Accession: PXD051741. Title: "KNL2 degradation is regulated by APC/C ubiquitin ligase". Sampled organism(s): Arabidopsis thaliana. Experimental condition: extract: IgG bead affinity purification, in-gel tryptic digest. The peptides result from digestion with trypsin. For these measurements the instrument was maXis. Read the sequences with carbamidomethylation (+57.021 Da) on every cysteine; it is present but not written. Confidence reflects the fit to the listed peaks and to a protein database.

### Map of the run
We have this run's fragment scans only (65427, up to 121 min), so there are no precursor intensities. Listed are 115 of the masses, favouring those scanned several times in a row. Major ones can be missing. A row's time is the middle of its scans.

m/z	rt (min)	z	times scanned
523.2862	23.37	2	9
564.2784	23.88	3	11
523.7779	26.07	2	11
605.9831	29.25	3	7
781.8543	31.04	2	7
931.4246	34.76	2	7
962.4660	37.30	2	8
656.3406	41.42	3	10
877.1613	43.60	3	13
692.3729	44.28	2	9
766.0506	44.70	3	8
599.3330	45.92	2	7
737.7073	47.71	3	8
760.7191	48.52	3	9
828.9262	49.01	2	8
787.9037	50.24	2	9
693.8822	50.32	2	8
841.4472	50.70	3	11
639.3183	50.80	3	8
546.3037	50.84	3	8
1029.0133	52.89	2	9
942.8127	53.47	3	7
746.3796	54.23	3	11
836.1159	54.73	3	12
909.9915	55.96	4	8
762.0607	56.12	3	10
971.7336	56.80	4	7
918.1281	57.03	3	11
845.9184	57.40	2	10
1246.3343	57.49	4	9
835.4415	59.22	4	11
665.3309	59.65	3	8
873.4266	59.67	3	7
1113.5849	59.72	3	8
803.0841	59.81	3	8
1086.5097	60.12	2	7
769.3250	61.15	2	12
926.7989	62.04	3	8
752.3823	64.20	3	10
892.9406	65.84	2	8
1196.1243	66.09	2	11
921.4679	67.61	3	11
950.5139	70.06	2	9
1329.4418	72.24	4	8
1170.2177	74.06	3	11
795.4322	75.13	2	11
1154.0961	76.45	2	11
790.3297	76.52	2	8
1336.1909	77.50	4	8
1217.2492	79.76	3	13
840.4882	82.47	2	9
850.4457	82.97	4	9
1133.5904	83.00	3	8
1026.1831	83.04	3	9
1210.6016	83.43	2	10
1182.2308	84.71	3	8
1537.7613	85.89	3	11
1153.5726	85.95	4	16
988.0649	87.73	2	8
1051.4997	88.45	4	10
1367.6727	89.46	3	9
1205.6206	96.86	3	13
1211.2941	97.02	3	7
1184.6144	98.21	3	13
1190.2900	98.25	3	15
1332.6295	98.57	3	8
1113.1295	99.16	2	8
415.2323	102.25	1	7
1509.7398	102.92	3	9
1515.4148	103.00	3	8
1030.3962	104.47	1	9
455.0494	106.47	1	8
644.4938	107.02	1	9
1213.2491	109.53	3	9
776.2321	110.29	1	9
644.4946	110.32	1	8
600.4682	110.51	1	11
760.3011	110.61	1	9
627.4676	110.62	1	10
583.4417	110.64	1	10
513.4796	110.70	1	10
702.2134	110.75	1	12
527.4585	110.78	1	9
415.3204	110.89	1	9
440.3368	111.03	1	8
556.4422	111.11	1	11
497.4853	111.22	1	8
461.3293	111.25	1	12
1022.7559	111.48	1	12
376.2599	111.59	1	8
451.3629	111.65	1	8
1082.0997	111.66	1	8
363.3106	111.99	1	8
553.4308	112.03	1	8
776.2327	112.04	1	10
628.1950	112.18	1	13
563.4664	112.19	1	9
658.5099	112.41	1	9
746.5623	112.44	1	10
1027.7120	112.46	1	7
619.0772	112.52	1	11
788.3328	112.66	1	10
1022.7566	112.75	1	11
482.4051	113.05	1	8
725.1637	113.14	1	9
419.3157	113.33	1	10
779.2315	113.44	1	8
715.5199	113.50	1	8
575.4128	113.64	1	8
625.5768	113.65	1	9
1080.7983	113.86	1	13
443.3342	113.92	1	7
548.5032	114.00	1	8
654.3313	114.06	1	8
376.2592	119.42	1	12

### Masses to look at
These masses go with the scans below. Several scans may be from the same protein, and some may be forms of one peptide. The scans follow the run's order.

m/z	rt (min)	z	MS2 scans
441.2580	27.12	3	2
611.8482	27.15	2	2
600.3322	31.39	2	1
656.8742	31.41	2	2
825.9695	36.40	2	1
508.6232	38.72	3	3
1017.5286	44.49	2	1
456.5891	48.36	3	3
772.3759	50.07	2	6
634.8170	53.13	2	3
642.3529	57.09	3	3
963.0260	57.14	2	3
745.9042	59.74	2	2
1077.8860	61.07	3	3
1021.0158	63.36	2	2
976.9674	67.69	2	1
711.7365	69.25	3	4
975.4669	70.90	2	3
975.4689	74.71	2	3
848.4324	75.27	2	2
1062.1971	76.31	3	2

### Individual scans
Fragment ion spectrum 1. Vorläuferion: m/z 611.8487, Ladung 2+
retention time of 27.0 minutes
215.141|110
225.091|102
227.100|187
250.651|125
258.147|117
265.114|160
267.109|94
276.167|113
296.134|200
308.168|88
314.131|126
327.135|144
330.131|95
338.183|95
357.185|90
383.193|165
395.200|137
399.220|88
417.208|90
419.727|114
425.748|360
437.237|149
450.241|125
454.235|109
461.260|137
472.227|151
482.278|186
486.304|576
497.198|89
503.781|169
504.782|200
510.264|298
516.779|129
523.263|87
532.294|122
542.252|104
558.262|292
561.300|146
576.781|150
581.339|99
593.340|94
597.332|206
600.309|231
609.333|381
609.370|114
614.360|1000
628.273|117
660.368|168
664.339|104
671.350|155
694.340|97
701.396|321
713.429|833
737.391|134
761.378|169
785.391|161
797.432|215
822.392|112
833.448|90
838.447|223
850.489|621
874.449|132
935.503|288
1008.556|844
Interpretation: TLSAHVQPITR
Confidence: confident, 99%
Could also be: none
Protein: DExH-box ATP-dependent RNA helicase DExH12 (BRR2A, Q9SYP1)
Identified fragments: 276.167 -> y2, 486.304 -> y4, 614.360 -> y5, 713.429 -> y6, 850.489 -> y7, 425.748 -> y7²⁺, 461.260 -> y8²⁺, 1008.556 -> y9, 504.782 -> y9²⁺, 215.141 -> b2, 510.264 -> b5, 609.333 -> b6, 737.391 -> b7, 597.332 -> y5-NH3, 833.448 -> y7-NH3, 581.339 -> a6, 296.134 -> internal SAH, 308.168 -> internal AHV, 395.200 -> internal SAHV

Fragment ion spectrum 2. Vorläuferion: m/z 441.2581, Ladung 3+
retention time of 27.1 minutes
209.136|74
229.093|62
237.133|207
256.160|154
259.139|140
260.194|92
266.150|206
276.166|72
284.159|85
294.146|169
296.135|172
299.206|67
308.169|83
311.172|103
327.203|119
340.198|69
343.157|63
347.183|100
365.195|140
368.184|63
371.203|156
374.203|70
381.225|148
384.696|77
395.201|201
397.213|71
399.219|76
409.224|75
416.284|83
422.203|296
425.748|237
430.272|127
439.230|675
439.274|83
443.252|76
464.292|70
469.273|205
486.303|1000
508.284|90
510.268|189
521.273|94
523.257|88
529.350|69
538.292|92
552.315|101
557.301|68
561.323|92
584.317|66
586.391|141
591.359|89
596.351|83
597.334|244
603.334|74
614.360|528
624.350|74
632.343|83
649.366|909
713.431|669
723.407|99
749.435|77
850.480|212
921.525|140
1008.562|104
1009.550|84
Compared with scan 1, this peptide measures about 99.07 Da heavier. The peaks in common include that scan's y2, y4, y5, y6, y7, y7²⁺ and y9.
Interpretation: VTLSAHVQPITR
Confidence: confident, 99%
Could also be: none
Protein: DExH-box ATP-dependent RNA helicase DExH12 (BRR2A, Q9SYP1)
Identified fragments: 276.166 -> y2, 486.303 -> y4, 614.360 -> y5, 713.431 -> y6, 850.480 -> y7, 425.748 -> y7²⁺, 921.525 -> y8, 1008.562 -> y9, 561.323 -> y10²⁺, 259.139 -> y2-NH3, 469.273 -> y4-NH3, 596.351 -> y5-H2O, 597.334 -> y5-NH3, 552.315 -> y10-H2O²⁺, 603.334 -> y11-NH3²⁺, 296.135 -> internal SAH, 308.169 -> internal AHV, 365.195 -> internal HVQ, 395.201 -> internal SAHV

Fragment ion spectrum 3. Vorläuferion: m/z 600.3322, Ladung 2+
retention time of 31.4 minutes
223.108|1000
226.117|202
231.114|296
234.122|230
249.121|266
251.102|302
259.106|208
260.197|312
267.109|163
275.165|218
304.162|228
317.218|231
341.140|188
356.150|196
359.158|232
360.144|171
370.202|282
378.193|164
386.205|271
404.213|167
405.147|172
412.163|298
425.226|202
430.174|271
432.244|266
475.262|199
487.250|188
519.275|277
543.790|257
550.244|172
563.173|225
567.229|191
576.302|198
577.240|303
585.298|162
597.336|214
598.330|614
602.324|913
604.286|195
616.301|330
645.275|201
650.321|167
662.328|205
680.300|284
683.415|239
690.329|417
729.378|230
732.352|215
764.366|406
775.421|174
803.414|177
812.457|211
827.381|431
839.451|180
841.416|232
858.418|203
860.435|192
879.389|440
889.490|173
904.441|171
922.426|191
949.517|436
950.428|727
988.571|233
Interpretation: LHHEYFLLK
Confidence: probable, 90%
Could also be: none
Protein: DExH-box ATP-dependent RNA helicase DExH12 (BRR2A, Q9SYP1)
Identified fragments: 260.197 -> y2, 683.415 -> y5, 812.457 -> y6, 949.517 -> y7, 475.262 -> y7²⁺, 543.790 -> y8²⁺, 827.381 -> b6, 370.202 -> b3-H2O

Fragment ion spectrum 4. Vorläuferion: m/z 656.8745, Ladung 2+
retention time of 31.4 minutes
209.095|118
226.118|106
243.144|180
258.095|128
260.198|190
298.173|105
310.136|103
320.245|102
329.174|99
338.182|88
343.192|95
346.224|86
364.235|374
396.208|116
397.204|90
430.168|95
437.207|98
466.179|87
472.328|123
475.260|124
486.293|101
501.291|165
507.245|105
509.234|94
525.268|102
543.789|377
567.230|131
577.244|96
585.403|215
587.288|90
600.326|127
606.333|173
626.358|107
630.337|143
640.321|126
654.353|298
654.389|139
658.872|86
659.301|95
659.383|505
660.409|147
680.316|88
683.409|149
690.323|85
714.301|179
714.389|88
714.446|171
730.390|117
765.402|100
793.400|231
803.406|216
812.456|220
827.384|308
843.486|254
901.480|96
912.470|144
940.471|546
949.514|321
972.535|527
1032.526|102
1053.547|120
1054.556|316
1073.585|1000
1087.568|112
Against scan 3, the neutral mass is about 113.08 Da heavier. Recurring here: scan 3's y2, y5, y6, y7, y7²⁺ and y8²⁺. Moved by the same mass: scan 3's b6 to 940.471 (b7 here).
Interpretation: ILHHEYFLLK
Confidence: confident, 99%
Could also be: none
Protein: DExH-box ATP-dependent RNA helicase DExH12 (BRR2A, Q9SYP1)
Identified fragments: 260.198 -> y2, 683.409 -> y5, 812.456 -> y6, 949.514 -> y7, 475.260 -> y7²⁺, 543.789 -> y8²⁺, 600.326 -> y9²⁺, 364.235 -> b3, 501.291 -> b4, 630.337 -> b5, 793.400 -> b6, 397.204 -> b6²⁺, 940.471 -> b7, 1053.547 -> b8, 346.224 -> b3-H2O, 765.402 -> a6, 912.470 -> a7, 567.230 -> internal HHEY, 577.244 -> internal HEYF

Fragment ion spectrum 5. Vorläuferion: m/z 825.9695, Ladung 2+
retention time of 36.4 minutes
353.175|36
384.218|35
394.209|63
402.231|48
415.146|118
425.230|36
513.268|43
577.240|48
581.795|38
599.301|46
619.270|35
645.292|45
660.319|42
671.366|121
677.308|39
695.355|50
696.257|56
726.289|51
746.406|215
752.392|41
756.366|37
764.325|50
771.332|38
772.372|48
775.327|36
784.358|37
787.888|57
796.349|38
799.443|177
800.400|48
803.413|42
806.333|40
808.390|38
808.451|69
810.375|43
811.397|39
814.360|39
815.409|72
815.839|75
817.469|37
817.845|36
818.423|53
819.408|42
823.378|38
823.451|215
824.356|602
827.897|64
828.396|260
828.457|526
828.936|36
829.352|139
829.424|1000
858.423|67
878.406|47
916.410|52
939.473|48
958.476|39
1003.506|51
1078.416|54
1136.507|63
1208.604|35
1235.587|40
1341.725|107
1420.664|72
Interpretation: VPIPIKETLEEPSAK
Confidence: probable, 90%
Could also be: none
Protein: DExH-box ATP-dependent RNA helicase DExH12 (BRR2A, Q9SYP1)
Identified fragments: 402.231 -> y4, 660.319 -> y6, 1341.725 -> y12, 671.366 -> y12²⁺, 513.268 -> y5-H2O

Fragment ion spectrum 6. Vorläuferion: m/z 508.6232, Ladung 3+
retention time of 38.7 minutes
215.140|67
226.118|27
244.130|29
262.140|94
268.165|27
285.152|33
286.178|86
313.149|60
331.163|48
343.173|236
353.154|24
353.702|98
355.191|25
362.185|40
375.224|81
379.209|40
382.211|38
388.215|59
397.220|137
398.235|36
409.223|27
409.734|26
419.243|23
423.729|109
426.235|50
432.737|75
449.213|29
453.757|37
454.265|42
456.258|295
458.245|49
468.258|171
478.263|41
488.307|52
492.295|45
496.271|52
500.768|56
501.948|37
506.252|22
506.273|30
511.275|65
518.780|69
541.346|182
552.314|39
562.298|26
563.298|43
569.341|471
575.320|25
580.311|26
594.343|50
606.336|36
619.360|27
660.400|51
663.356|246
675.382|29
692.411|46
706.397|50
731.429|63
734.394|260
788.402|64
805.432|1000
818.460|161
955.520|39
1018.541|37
Interpretation: RADLIHSAATILDK
Confidence: confident, 99%
Could also be: none
Protein: DExH-box ATP-dependent RNA helicase DExH12 (BRR2A, Q9SYP1) (or a close relative)
Identified fragments: 262.140 -> y2, 375.224 -> y3, 488.307 -> y4, 660.400 -> y6, 731.429 -> y7, 818.460 -> y8, 409.734 -> y8²⁺, 955.520 -> y9, 478.263 -> y9²⁺, 343.173 -> b3, 456.258 -> b4, 569.341 -> b5, 706.397 -> b6, 353.702 -> b6²⁺, 397.220 -> b7²⁺, 432.737 -> b8²⁺, 468.258 -> b9²⁺, 518.780 -> b10²⁺, 575.320 -> b11²⁺, 244.130 -> y2-H2O, 286.178 -> y5-H2O²⁺, 675.382 -> y13-H2O²⁺, 552.314 -> b5-NH3, 388.215 -> b7-H2O²⁺, 423.729 -> b8-H2O²⁺, 1018.541 -> b10-H2O, 541.346 -> a5, 215.140 -> internal TI, 331.163 -> internal SAAT

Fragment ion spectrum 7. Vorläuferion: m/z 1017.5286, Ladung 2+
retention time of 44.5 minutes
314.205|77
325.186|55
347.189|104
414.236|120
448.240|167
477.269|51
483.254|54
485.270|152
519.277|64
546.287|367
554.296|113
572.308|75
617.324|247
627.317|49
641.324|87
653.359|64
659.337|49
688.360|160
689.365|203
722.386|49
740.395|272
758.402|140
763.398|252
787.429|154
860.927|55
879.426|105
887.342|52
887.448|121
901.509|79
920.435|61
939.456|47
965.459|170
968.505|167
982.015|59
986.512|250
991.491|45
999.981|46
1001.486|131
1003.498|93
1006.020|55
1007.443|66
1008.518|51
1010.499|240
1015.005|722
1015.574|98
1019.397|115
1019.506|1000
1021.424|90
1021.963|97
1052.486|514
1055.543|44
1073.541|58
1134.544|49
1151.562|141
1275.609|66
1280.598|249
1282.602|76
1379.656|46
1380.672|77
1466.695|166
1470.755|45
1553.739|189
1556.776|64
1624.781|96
Interpretation: TVLYNTNDNVLVAAPTGSGK
Confidence: probable, 90%
Could also be: none
Protein: DExH-box ATP-dependent RNA helicase DExH12 (BRR2A, Q9SYP1)
Identified fragments: 546.287 -> y6, 617.324 -> y7, 688.360 -> y8, 787.429 -> y9, 860.927 -> y17²⁺, 314.205 -> b3, 477.269 -> b4, 1134.544 -> b10, 1470.755 -> b14-H2O, 1008.518 -> precursor-H2O²⁺

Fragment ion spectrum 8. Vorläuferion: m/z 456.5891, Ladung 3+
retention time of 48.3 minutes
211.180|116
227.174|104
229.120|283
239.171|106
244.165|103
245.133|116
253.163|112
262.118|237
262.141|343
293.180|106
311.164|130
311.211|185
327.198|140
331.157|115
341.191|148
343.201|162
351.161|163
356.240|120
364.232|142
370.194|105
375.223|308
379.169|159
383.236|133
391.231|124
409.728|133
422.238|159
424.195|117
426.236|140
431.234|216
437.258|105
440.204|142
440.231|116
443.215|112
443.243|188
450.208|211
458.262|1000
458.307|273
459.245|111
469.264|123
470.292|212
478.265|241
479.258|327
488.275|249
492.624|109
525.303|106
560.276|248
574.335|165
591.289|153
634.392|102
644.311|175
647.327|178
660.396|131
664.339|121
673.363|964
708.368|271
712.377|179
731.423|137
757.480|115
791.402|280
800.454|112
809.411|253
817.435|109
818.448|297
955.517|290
Against scan 6, the neutral mass is about 156.10 Da lighter. The peaks in common include that scan's y2, y3, y6, y7, y8, y8²⁺, y9 and y9²⁺.
Interpretation: ADLIHSAATILDK
Confidence: confident, 98%
Could also be: none
Protein: DExH-box ATP-dependent RNA helicase DExH12 (BRR2A, Q9SYP1) (or a close relative)
Identified fragments: 262.141 -> y2, 375.223 -> y3, 660.396 -> y6, 731.423 -> y7, 818.448 -> y8, 409.728 -> y8²⁺, 955.517 -> y9, 478.265 -> y9²⁺, 708.368 -> b7, 470.292 -> y4-H2O, 800.454 -> y8-H2O, 469.264 -> y9-H2O²⁺, 488.275 -> b10-H2O²⁺, 364.232 -> internal LIH, 479.258 -> internal DLIH

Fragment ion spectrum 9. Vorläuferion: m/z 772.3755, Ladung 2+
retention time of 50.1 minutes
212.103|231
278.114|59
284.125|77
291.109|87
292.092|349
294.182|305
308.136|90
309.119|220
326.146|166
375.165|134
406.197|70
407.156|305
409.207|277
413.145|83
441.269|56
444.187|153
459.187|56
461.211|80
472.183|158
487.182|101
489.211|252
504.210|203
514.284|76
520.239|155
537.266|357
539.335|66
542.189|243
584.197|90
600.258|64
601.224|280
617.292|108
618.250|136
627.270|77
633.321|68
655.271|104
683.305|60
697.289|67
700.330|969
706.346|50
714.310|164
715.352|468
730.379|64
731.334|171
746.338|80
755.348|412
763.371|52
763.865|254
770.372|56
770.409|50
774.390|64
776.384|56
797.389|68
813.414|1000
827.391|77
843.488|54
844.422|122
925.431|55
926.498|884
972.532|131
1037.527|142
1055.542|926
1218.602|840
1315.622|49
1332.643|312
Interpretation: NPNYEILYQDFK
Confidence: confident, 99%
Could also be: none
Protein: DExH-box ATP-dependent RNA helicase DExH12 (BRR2A, Q9SYP1)
Identified fragments: 294.182 -> y2, 409.207 -> y3, 537.266 -> y4, 700.330 -> y5, 813.414 -> y6, 926.498 -> y7, 1055.542 -> y8, 1218.602 -> y9, 1332.643 -> y10, 715.352 -> y11²⁺, 212.103 -> b2, 326.146 -> b3, 489.211 -> b4, 618.250 -> b5, 731.334 -> b6, 844.422 -> b7, 520.239 -> y4-NH3, 683.305 -> y5-NH3, 1037.527 -> y8-H2O, 1315.622 -> y10-NH3, 706.346 -> y11-H2O²⁺, 308.136 -> b3-H2O, 309.119 -> b3-NH3, 472.183 -> b4-NH3, 601.224 -> b5-NH3, 714.310 -> b6-NH3, 827.391 -> b7-NH3, 461.211 -> a4, 763.371 -> precursor-H2O²⁺, 763.865 -> precursor-NH3²⁺, 278.114 -> internal NY, 375.165 -> internal PNY, 406.197 -> internal YEI, 407.156 -> internal NYE, 504.210 -> internal PNYE, 617.292 -> internal PNYEI, 730.379 -> internal PNYEIL

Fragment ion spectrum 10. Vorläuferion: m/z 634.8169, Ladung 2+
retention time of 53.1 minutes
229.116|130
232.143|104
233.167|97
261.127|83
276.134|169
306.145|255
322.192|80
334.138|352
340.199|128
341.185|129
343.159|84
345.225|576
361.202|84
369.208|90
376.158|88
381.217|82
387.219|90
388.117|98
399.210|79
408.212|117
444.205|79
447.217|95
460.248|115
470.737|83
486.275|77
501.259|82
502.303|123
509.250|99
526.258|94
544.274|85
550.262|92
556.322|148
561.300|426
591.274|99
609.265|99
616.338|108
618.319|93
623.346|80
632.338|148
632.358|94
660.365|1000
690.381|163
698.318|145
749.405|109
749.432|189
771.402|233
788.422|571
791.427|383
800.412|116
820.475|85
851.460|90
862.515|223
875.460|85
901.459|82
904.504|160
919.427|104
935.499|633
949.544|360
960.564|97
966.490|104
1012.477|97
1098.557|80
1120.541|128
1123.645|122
Interpretation: [+26.0157]-SGYFQVTDLGR
Confidence: probable, 85%
Could also be: anything else, unlikely, 15%
Protein: DExH-box ATP-dependent RNA helicase DExH12 (BRR2A, Q9SYP1)
Identified fragments: 232.143 -> y2, 345.225 -> y3, 460.248 -> y4, 561.300 -> y5, 660.365 -> y6, 788.422 -> y7, 935.499 -> y8, 1098.557 -> y9, 334.138 -> b3, 609.265 -> b5, 544.274 -> y5-NH3, 771.402 -> y7-NH3, 306.145 -> a3, 229.116 -> internal DL, 276.134 -> internal FQ, 444.205 -> internal QVTD

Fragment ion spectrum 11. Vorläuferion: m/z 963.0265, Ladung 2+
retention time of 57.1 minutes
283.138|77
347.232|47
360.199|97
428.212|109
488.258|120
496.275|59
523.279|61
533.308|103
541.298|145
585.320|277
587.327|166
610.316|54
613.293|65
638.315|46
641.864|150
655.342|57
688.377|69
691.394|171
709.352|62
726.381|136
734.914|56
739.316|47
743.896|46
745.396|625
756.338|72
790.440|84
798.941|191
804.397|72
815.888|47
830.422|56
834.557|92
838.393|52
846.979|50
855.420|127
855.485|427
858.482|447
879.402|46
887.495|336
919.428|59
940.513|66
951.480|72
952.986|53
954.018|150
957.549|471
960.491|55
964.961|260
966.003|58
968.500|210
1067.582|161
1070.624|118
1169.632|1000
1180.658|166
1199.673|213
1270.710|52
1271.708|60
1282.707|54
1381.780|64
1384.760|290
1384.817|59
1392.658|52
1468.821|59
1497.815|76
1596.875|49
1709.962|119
Interpretation: LADQLNAEIVLGTVQNAR
Confidence: confident, 99%
Could also be: none
Protein: DExH-box ATP-dependent RNA helicase DExH12 (BRR2A, Q9SYP1)
Identified fragments: 360.199 -> y3, 488.258 -> y4, 587.327 -> y5, 688.377 -> y6, 745.396 -> y7, 858.482 -> y8, 957.549 -> y9, 1070.624 -> y10, 1199.673 -> y11, 1270.710 -> y12, 1384.760 -> y13, 428.212 -> b4, 541.298 -> b5, 655.342 -> b6, 726.381 -> b7, 855.420 -> b8, 968.500 -> b9, 1067.582 -> b10, 1180.658 -> b11, 940.513 -> y9-NH3, 638.315 -> b6-NH3, 709.352 -> b7-NH3, 838.393 -> b8-NH3, 951.480 -> b9-NH3, 954.018 -> precursor-H2O²⁺, 1271.708 -> y12+i

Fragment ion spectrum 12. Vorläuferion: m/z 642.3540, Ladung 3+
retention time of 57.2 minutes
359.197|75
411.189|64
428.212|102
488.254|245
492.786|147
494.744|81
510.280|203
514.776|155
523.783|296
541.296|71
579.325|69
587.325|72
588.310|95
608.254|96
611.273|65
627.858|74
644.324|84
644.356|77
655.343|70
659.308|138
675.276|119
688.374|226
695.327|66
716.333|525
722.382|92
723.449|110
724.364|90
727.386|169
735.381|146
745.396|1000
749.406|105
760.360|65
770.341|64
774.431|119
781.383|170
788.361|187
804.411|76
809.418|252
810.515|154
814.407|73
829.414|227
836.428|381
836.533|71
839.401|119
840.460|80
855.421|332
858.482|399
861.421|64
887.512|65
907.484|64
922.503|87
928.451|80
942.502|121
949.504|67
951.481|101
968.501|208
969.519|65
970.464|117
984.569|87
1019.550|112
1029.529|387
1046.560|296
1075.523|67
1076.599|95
Same neutral mass as scan 11, in a different charge state and at about the same time. The peaks in common include that scan's b6, b8, b9, y4, y5, y6, y7 and y8.
Interpretation: LADQLNAEIVLGTVQNAR
Confidence: confident, 99%
Could also be: none
Protein: DExH-box ATP-dependent RNA helicase DExH12 (BRR2A, Q9SYP1)
Identified fragments: 488.254 -> y4, 587.325 -> y5, 688.374 -> y6, 745.396 -> y7, 858.482 -> y8, 428.212 -> b4, 541.296 -> b5, 655.343 -> b6, 855.421 -> b8, 968.501 -> b9, 727.386 -> y7-H2O, 840.460 -> y8-H2O, 411.189 -> b4-NH3, 951.481 -> b9-NH3

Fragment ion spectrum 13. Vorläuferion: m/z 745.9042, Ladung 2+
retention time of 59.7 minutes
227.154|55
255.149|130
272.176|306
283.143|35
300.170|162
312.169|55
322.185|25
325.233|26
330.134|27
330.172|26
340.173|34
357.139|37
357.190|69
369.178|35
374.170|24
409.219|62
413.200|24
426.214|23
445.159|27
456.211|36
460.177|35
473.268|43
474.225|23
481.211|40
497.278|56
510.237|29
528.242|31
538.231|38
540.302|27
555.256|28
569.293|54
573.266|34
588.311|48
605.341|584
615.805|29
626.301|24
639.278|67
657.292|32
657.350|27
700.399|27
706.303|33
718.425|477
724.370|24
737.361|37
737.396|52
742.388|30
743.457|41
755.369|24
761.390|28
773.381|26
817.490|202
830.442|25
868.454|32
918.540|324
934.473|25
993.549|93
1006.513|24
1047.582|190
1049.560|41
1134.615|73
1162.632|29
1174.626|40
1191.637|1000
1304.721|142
Interpretation: WLGSETVLPVSFR
Confidence: confident, 99%
Could also be: none
Protein: DExH-box ATP-dependent RNA helicase DExH12 (BRR2A, Q9SYP1)
Identified fragments: 322.185 -> y2, 409.219 -> y3, 605.341 -> y5, 718.425 -> y6, 817.490 -> y7, 918.540 -> y8, 1047.582 -> y9, 1134.615 -> y10, 1191.637 -> y11, 1304.721 -> y12, 300.170 -> b2, 357.190 -> b3, 573.266 -> b5, 773.381 -> b7, 588.311 -> y5-NH3, 426.214 -> b4-H2O, 555.256 -> b5-H2O, 755.369 -> b7-H2O, 868.454 -> b8-H2O, 272.176 -> a2, 737.396 -> precursor-NH3²⁺

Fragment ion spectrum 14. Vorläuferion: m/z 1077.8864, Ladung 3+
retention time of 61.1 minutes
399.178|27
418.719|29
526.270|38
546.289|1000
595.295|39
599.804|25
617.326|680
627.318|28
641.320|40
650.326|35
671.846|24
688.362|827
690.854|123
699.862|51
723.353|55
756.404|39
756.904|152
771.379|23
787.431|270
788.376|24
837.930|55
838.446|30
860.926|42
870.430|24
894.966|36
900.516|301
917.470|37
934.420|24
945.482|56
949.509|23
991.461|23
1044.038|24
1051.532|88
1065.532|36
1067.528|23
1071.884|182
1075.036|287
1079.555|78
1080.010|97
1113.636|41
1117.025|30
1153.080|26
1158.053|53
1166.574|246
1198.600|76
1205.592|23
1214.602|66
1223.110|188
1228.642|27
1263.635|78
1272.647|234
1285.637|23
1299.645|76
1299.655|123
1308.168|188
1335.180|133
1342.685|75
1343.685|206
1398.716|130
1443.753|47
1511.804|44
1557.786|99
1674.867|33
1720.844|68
Compared with scan 7, this peptide measures about 1197.59 Da heavier. Recurring here: scan 7's y6, y7, y8, y9 and y17²⁺. Shifted by that mass: that scan's b3 to 1511.804 (b13 here), b4 to 1674.867 (b14 here).
Interpretation: HFNPVQTQVFTVLYNTNDNVLVAAPTGSGK
Confidence: confident, 99%
Could also be: none
Protein: DExH-box ATP-dependent RNA helicase DExH12 (BRR2A, Q9SYP1)
Identified fragments: 546.289 -> y6, 617.326 -> y7, 688.362 -> y8, 787.431 -> y9, 900.516 -> y10, 1113.636 -> y12, 1228.642 -> y13, 1342.685 -> y14, 671.846 -> y14²⁺, 1443.753 -> y15, 1557.786 -> y16, 1720.844 -> y17, 860.926 -> y17²⁺, 917.470 -> y18²⁺, 399.178 -> b3, 595.295 -> b5, 723.353 -> b6, 1051.532 -> b9, 526.270 -> b9²⁺, 1198.600 -> b10, 599.804 -> b10²⁺, 1299.645 -> b11, 650.326 -> b11²⁺, 1398.716 -> b12, 699.862 -> b12²⁺, 1511.804 -> b13, 756.404 -> b13²⁺, 1674.867 -> b14, 837.930 -> b14²⁺, 894.966 -> b15²⁺, 945.482 -> b16²⁺, 1117.025 -> b19²⁺, 1166.574 -> b20²⁺, 1223.110 -> b21²⁺, 1272.647 -> b22²⁺, 1308.168 -> b23²⁺, 1343.685 -> b24²⁺, 641.320 -> b11-H2O²⁺, 690.854 -> b12-H2O²⁺, 1158.053 -> b20-NH3²⁺, 1214.602 -> b21-NH3²⁺, 1263.635 -> b22-H2O²⁺, 1299.655 -> b23-NH3²⁺, 1335.180 -> b24-NH3²⁺, 1071.884 -> precursor-H2O³⁺

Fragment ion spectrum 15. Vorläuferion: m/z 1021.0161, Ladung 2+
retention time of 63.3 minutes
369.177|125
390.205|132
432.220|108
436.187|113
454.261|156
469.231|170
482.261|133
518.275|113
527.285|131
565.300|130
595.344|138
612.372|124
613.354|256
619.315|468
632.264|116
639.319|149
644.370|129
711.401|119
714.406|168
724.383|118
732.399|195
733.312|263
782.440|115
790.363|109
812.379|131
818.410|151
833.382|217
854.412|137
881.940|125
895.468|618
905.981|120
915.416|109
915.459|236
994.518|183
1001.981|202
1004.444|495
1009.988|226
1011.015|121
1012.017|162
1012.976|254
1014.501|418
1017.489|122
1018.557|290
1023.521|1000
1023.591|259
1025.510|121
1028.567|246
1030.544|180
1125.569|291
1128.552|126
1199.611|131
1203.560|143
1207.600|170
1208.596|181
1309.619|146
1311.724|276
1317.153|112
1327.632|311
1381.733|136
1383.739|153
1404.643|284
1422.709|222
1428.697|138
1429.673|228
Interpretation: LEGLSLTSDMVYITQSAGR
Confidence: possible, 50%
Could also be: IEGLSLTSDMVYITQSAGR, possible, 50%
Protein: DExH-box ATP-dependent RNA helicase DExH12 (BRR2A, Q9SYP1) (or a close relative)
Identified fragments (best match): 390.205 -> y4, 518.275 -> y5, 619.315 -> y6, 732.399 -> y7, 895.468 -> y8, 994.518 -> y9, 1125.569 -> y10, 1327.632 -> y12, 1428.697 -> y13, 613.354 -> b6, 714.406 -> b7, 1309.619 -> b12, 1422.709 -> b13, 482.261 -> b5-H2O, 595.344 -> b6-H2O, 1128.552 -> b11-H2O, 1012.017 -> precursor-H2O²⁺

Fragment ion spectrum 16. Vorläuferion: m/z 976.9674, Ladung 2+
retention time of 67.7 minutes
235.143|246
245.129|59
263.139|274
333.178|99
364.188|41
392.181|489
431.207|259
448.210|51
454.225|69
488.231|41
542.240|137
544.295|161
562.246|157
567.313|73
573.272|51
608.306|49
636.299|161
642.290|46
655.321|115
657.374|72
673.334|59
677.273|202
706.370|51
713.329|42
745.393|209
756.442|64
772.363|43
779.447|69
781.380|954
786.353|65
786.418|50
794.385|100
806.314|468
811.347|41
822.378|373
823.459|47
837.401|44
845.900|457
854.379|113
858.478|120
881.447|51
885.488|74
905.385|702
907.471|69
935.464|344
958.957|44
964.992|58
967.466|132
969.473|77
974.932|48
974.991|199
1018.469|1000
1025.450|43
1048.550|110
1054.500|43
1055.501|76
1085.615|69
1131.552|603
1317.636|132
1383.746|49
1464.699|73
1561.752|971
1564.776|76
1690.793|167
Interpretation: YVEPFWIIVEDNDGEK
Confidence: confident, 99%
Could also be: none
Protein: DExH-box ATP-dependent RNA helicase DExH12 (BRR2A, Q9SYP1) (or a close relative)
Identified fragments: 333.178 -> y3, 562.246 -> y5, 677.273 -> y6, 806.314 -> y7, 905.385 -> y8, 1018.469 -> y9, 1131.552 -> y10, 1317.636 -> y11, 1464.699 -> y12, 1561.752 -> y13, 781.380 -> y13²⁺, 1690.793 -> y14, 845.900 -> y14²⁺, 263.139 -> b2, 392.181 -> b3, 636.299 -> b5, 822.378 -> b6, 935.464 -> b7, 1048.550 -> b8, 245.129 -> b2-H2O, 235.143 -> a2, 364.188 -> a3, 608.306 -> a5, 794.385 -> a6, 907.471 -> a7, 431.207 -> internal PFW, 544.295 -> internal PFWI, 657.374 -> internal PFWII, 756.442 -> internal PFWIIV

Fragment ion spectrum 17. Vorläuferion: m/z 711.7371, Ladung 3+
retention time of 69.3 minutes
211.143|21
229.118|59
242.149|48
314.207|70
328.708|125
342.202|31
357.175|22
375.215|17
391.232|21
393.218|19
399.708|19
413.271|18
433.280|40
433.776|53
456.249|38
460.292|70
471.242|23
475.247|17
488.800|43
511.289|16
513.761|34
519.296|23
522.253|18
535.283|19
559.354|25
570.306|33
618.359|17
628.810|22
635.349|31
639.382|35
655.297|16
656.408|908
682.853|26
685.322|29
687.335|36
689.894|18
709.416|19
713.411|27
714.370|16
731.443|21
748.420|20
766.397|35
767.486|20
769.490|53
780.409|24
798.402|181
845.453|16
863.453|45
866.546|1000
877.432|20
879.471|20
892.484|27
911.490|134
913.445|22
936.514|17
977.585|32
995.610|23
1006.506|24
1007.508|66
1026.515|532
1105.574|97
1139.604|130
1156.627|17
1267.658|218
Interpretation: YPPPTELLDLQPLPVTALR
Confidence: probable, 95%
Could also be: none
Protein: DExH-box ATP-dependent RNA helicase DExH12 (BRR2A, Q9SYP1)
Identified fragments: 460.292 -> y4, 559.354 -> y5, 656.408 -> y6, 328.708 -> y6²⁺, 769.490 -> y7, 866.546 -> y8, 433.776 -> y8²⁺, 685.322 -> b6, 798.402 -> b7, 911.490 -> b8, 1026.515 -> b9, 1139.604 -> b10, 1267.658 -> b11, 639.382 -> y6-NH3, 977.585 -> y9-NH3, 488.800 -> y9-H2O²⁺, 211.143 -> internal PL, 229.118 -> internal LD, 242.149 -> internal LQ, 342.202 -> internal LLD, 357.175 -> internal DLQ, 471.242 -> internal ELLD, 522.253 -> internal PPPTE

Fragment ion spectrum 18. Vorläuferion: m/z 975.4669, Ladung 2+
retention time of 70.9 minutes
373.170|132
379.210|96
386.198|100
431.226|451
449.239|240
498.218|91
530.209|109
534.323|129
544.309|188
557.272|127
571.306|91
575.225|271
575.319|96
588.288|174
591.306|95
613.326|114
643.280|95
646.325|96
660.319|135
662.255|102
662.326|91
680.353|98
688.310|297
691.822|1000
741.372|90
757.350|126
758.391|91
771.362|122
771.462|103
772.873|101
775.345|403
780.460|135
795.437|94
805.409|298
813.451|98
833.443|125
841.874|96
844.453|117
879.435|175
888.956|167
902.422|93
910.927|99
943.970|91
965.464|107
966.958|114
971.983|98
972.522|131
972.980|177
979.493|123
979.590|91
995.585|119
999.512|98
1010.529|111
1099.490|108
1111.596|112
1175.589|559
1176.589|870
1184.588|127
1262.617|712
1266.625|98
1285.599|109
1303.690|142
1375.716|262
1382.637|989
Interpretation: GAWMELSPLDVM[+15.9949]QMLGR
Confidence: likely, 70%
Could also be: GAWMELSPLDVMQM[+15.9949]LGR, unlikely, 20%
Protein: DExH-box ATP-dependent RNA helicase DExH12 (BRR2A, Q9SYP1)
Identified fragments (best match): 965.464 -> y8, 1175.589 -> y10, 588.288 -> y10²⁺, 1262.617 -> y11, 1375.716 -> y12, 575.225 -> b5, 688.310 -> b6, 775.345 -> b7, 1111.596 -> y10-CH4SO, 902.422 -> y15-H2O²⁺, 660.319 -> a6, 966.958 -> precursor-NH3²⁺

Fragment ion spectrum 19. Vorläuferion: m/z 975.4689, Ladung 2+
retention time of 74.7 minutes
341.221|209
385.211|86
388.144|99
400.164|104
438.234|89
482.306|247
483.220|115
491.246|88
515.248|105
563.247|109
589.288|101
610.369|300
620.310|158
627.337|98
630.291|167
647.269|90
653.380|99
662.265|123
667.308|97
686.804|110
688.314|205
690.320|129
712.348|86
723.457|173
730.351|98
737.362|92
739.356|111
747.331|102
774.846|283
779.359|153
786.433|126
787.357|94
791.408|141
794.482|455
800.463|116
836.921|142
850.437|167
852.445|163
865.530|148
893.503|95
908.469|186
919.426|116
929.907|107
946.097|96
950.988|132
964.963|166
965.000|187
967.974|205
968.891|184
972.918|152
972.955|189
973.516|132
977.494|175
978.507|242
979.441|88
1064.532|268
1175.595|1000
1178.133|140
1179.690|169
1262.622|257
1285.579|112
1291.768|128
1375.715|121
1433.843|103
Interpretation: GAWMELSPLDVMQM[+15.9949]LGR
Confidence: likely, 70%
Could also be: GAWMELSPLDVM[+15.9949]QMLGR, unlikely, 20%
Protein: DExH-box ATP-dependent RNA helicase DExH12 (BRR2A, Q9SYP1)
Identified fragments (best match): 620.310 -> y5, 850.437 -> y7, 1175.595 -> y10, 1262.622 -> y11, 1375.715 -> y12, 688.314 -> b6, 786.433 -> y7-CH4SO

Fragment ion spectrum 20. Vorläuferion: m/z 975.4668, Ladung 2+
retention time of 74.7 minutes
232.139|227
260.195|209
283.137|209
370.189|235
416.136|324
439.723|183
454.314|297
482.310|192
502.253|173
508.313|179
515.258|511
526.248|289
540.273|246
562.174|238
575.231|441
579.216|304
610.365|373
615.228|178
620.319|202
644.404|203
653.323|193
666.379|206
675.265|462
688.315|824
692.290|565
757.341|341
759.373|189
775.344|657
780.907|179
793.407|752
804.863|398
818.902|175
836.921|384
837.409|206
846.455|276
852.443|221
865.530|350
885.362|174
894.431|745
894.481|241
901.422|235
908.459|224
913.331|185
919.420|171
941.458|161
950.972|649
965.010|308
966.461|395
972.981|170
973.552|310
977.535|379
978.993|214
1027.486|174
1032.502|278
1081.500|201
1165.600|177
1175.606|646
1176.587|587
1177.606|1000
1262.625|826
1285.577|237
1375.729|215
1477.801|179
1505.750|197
Interpretation: GAWMELSPLDVMQM[+15.9949]LGR
Confidence: likely, 75%
Could also be: GAWMELSPLDVM[+15.9949]QMLGR, unlikely, 10%
Protein: DExH-box ATP-dependent RNA helicase DExH12 (BRR2A, Q9SYP1)
Identified fragments (best match): 232.139 -> y2, 620.319 -> y5, 1175.606 -> y10, 1262.625 -> y11, 1375.729 -> y12, 575.231 -> b5, 688.315 -> b6, 775.344 -> b7, 757.341 -> b7-H2O, 966.461 -> precursor-H2O²⁺

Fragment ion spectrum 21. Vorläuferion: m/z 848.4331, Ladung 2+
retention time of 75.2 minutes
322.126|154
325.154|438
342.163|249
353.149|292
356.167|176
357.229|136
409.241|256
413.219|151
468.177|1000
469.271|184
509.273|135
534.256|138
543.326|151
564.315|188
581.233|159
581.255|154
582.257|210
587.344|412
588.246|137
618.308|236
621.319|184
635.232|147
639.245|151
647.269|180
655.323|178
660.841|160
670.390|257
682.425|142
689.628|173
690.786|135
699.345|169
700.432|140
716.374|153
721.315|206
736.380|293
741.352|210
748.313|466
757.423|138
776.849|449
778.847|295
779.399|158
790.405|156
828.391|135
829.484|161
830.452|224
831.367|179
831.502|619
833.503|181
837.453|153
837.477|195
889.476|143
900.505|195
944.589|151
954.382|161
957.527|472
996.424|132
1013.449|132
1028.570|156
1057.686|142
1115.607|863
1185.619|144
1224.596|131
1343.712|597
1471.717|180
Interpretation: [+26.0157]-YYDLSAQELGELIR
Confidence: probable, 85%
Could also be: anything else, unlikely, 15%
Protein: DExH-box ATP-dependent RNA helicase DExH12 (BRR2A, Q9SYP1)
Identified fragments: 587.344 -> y5, 700.432 -> y6, 829.484 -> y7, 957.527 -> y8, 1028.570 -> y9, 1115.607 -> y10, 1343.712 -> y12, 353.149 -> b2, 468.177 -> b3, 581.255 -> b4, 996.424 -> b8, 682.425 -> y6-H2O, 721.315 -> b6-H2O, 325.154 -> a2

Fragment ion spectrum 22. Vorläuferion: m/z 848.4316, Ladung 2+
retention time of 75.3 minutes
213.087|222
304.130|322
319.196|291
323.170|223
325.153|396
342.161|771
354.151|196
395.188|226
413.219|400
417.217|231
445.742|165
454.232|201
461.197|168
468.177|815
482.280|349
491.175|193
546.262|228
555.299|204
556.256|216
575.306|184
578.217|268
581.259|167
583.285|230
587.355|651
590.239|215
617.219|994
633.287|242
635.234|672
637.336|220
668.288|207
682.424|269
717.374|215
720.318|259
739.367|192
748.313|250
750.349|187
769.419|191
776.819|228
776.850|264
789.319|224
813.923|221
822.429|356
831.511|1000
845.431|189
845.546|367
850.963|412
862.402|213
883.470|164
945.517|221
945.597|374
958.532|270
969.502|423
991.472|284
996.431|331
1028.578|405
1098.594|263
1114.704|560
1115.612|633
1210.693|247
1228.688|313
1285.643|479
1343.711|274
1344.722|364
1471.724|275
Interpretation: [+26.0157]-YYDLSAQELGELIR
Confidence: possible, 40%
Could also be: anything else, possible, 60%
Protein: DExH-box ATP-dependent RNA helicase DExH12 (BRR2A, Q9SYP1), if the peptide is right
Identified fragments: 587.355 -> y5, 1028.578 -> y9, 1115.612 -> y10, 1228.688 -> y11, 1343.711 -> y12, 468.177 -> b3, 581.259 -> b4, 668.288 -> b5, 996.431 -> b8, 682.424 -> y6-H2O, 1098.594 -> y10-NH3, 1210.693 -> y11-H2O, 325.153 -> a2, 1344.722 -> y12+i

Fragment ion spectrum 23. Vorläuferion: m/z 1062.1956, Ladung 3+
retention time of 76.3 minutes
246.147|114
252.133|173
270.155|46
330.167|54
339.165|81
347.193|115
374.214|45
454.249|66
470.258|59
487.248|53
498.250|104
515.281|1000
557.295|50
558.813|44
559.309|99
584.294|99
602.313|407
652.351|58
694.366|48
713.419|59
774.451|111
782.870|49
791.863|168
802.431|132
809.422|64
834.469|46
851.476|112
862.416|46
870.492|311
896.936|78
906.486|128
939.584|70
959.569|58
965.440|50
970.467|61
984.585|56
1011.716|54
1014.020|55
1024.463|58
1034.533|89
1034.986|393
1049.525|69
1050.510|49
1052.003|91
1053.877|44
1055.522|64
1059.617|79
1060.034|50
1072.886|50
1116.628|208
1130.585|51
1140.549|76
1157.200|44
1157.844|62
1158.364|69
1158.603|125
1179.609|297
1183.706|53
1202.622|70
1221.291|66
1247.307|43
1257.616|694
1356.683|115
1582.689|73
Interpretation: [-17.0265]-QYIDEDHTLHFTVPIFEPLPPQYFVR
Confidence: probable, 90%
Could also be: none
Protein: DExH-box ATP-dependent RNA helicase DExH12 (BRR2A, Q9SYP1)
Identified fragments: 809.422 -> y6, 906.486 -> y7, 1116.628 -> y9, 558.813 -> y9²⁺, 851.476 -> y14²⁺, 791.863 -> b13²⁺, 896.936 -> b15²⁺, 970.467 -> b16²⁺, 1034.986 -> b17²⁺, 782.870 -> b13-H2O²⁺

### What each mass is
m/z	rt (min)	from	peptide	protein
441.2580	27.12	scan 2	VTLSAHVQPITR	BRR2A
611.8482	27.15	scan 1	TLSAHVQPITR	BRR2A
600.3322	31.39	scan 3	LHHEYFLLK	BRR2A
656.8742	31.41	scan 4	ILHHEYFLLK	BRR2A
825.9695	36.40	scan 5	VPIPIKETLEEPSAK	BRR2A
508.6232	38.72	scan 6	RADLIHSAATILDK	BRR2A (or a close relative)
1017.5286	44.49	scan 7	TVLYNTNDNVLVAAPTGSGK	BRR2A
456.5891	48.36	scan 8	ADLIHSAATILDK	BRR2A (or a close relative)
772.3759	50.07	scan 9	NPNYEILYQDFK	BRR2A
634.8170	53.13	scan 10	[+26.0157]-SGYFQVTDLGR	BRR2A
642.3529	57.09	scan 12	LADQLNAEIVLGTVQNAR	BRR2A
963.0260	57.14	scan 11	LADQLNAEIVLGTVQNAR	BRR2A
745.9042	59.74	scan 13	WLGSETVLPVSFR	BRR2A
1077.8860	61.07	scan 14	HFNPVQTQVFTVLYNTNDNVLVAAPTGSGK	BRR2A
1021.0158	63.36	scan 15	LEGLSLTSDMVYITQSAGR (I or L uncertain)	BRR2A (or a close relative)
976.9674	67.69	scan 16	YVEPFWIIVEDNDGEK	BRR2A (or a close relative)
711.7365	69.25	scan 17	YPPPTELLDLQPLPVTALR	BRR2A
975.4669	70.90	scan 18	GAWMELSPLDVM[+15.9949]QMLGR (site uncertain)	BRR2A
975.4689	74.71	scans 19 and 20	GAWMELSPLDVMQM[+15.9949]LGR (site uncertain)	BRR2A
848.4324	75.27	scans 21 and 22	[+26.0157]-YYDLSAQELGELIR	BRR2A
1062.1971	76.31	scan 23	[-17.0265]-QYIDEDHTLHFTVPIFEPLPPQYFVR	BRR2A

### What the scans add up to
- Scans 1, 2, 3, 4, 5, 6, 7, 8, 9, 10, 11, 12, 13, 14, 15, 16, 17, 18, 19, 20, 21 and 23: 19 peptides of DExH-box ATP-dependent RNA helicase DExH12 (BRR2A, Q9SYP1). These scans cover residues 863-879, 921-938, 977-990, 1000-1010, 1068-1082, 1096-1114, 1177-1190, 1208-1219, 1241-1266, 1268-1293, 1299-1311 and 1319-1379 of its 2171 residues. 4 of the peptides could also come from a close relative. Scan 22 may belong here too.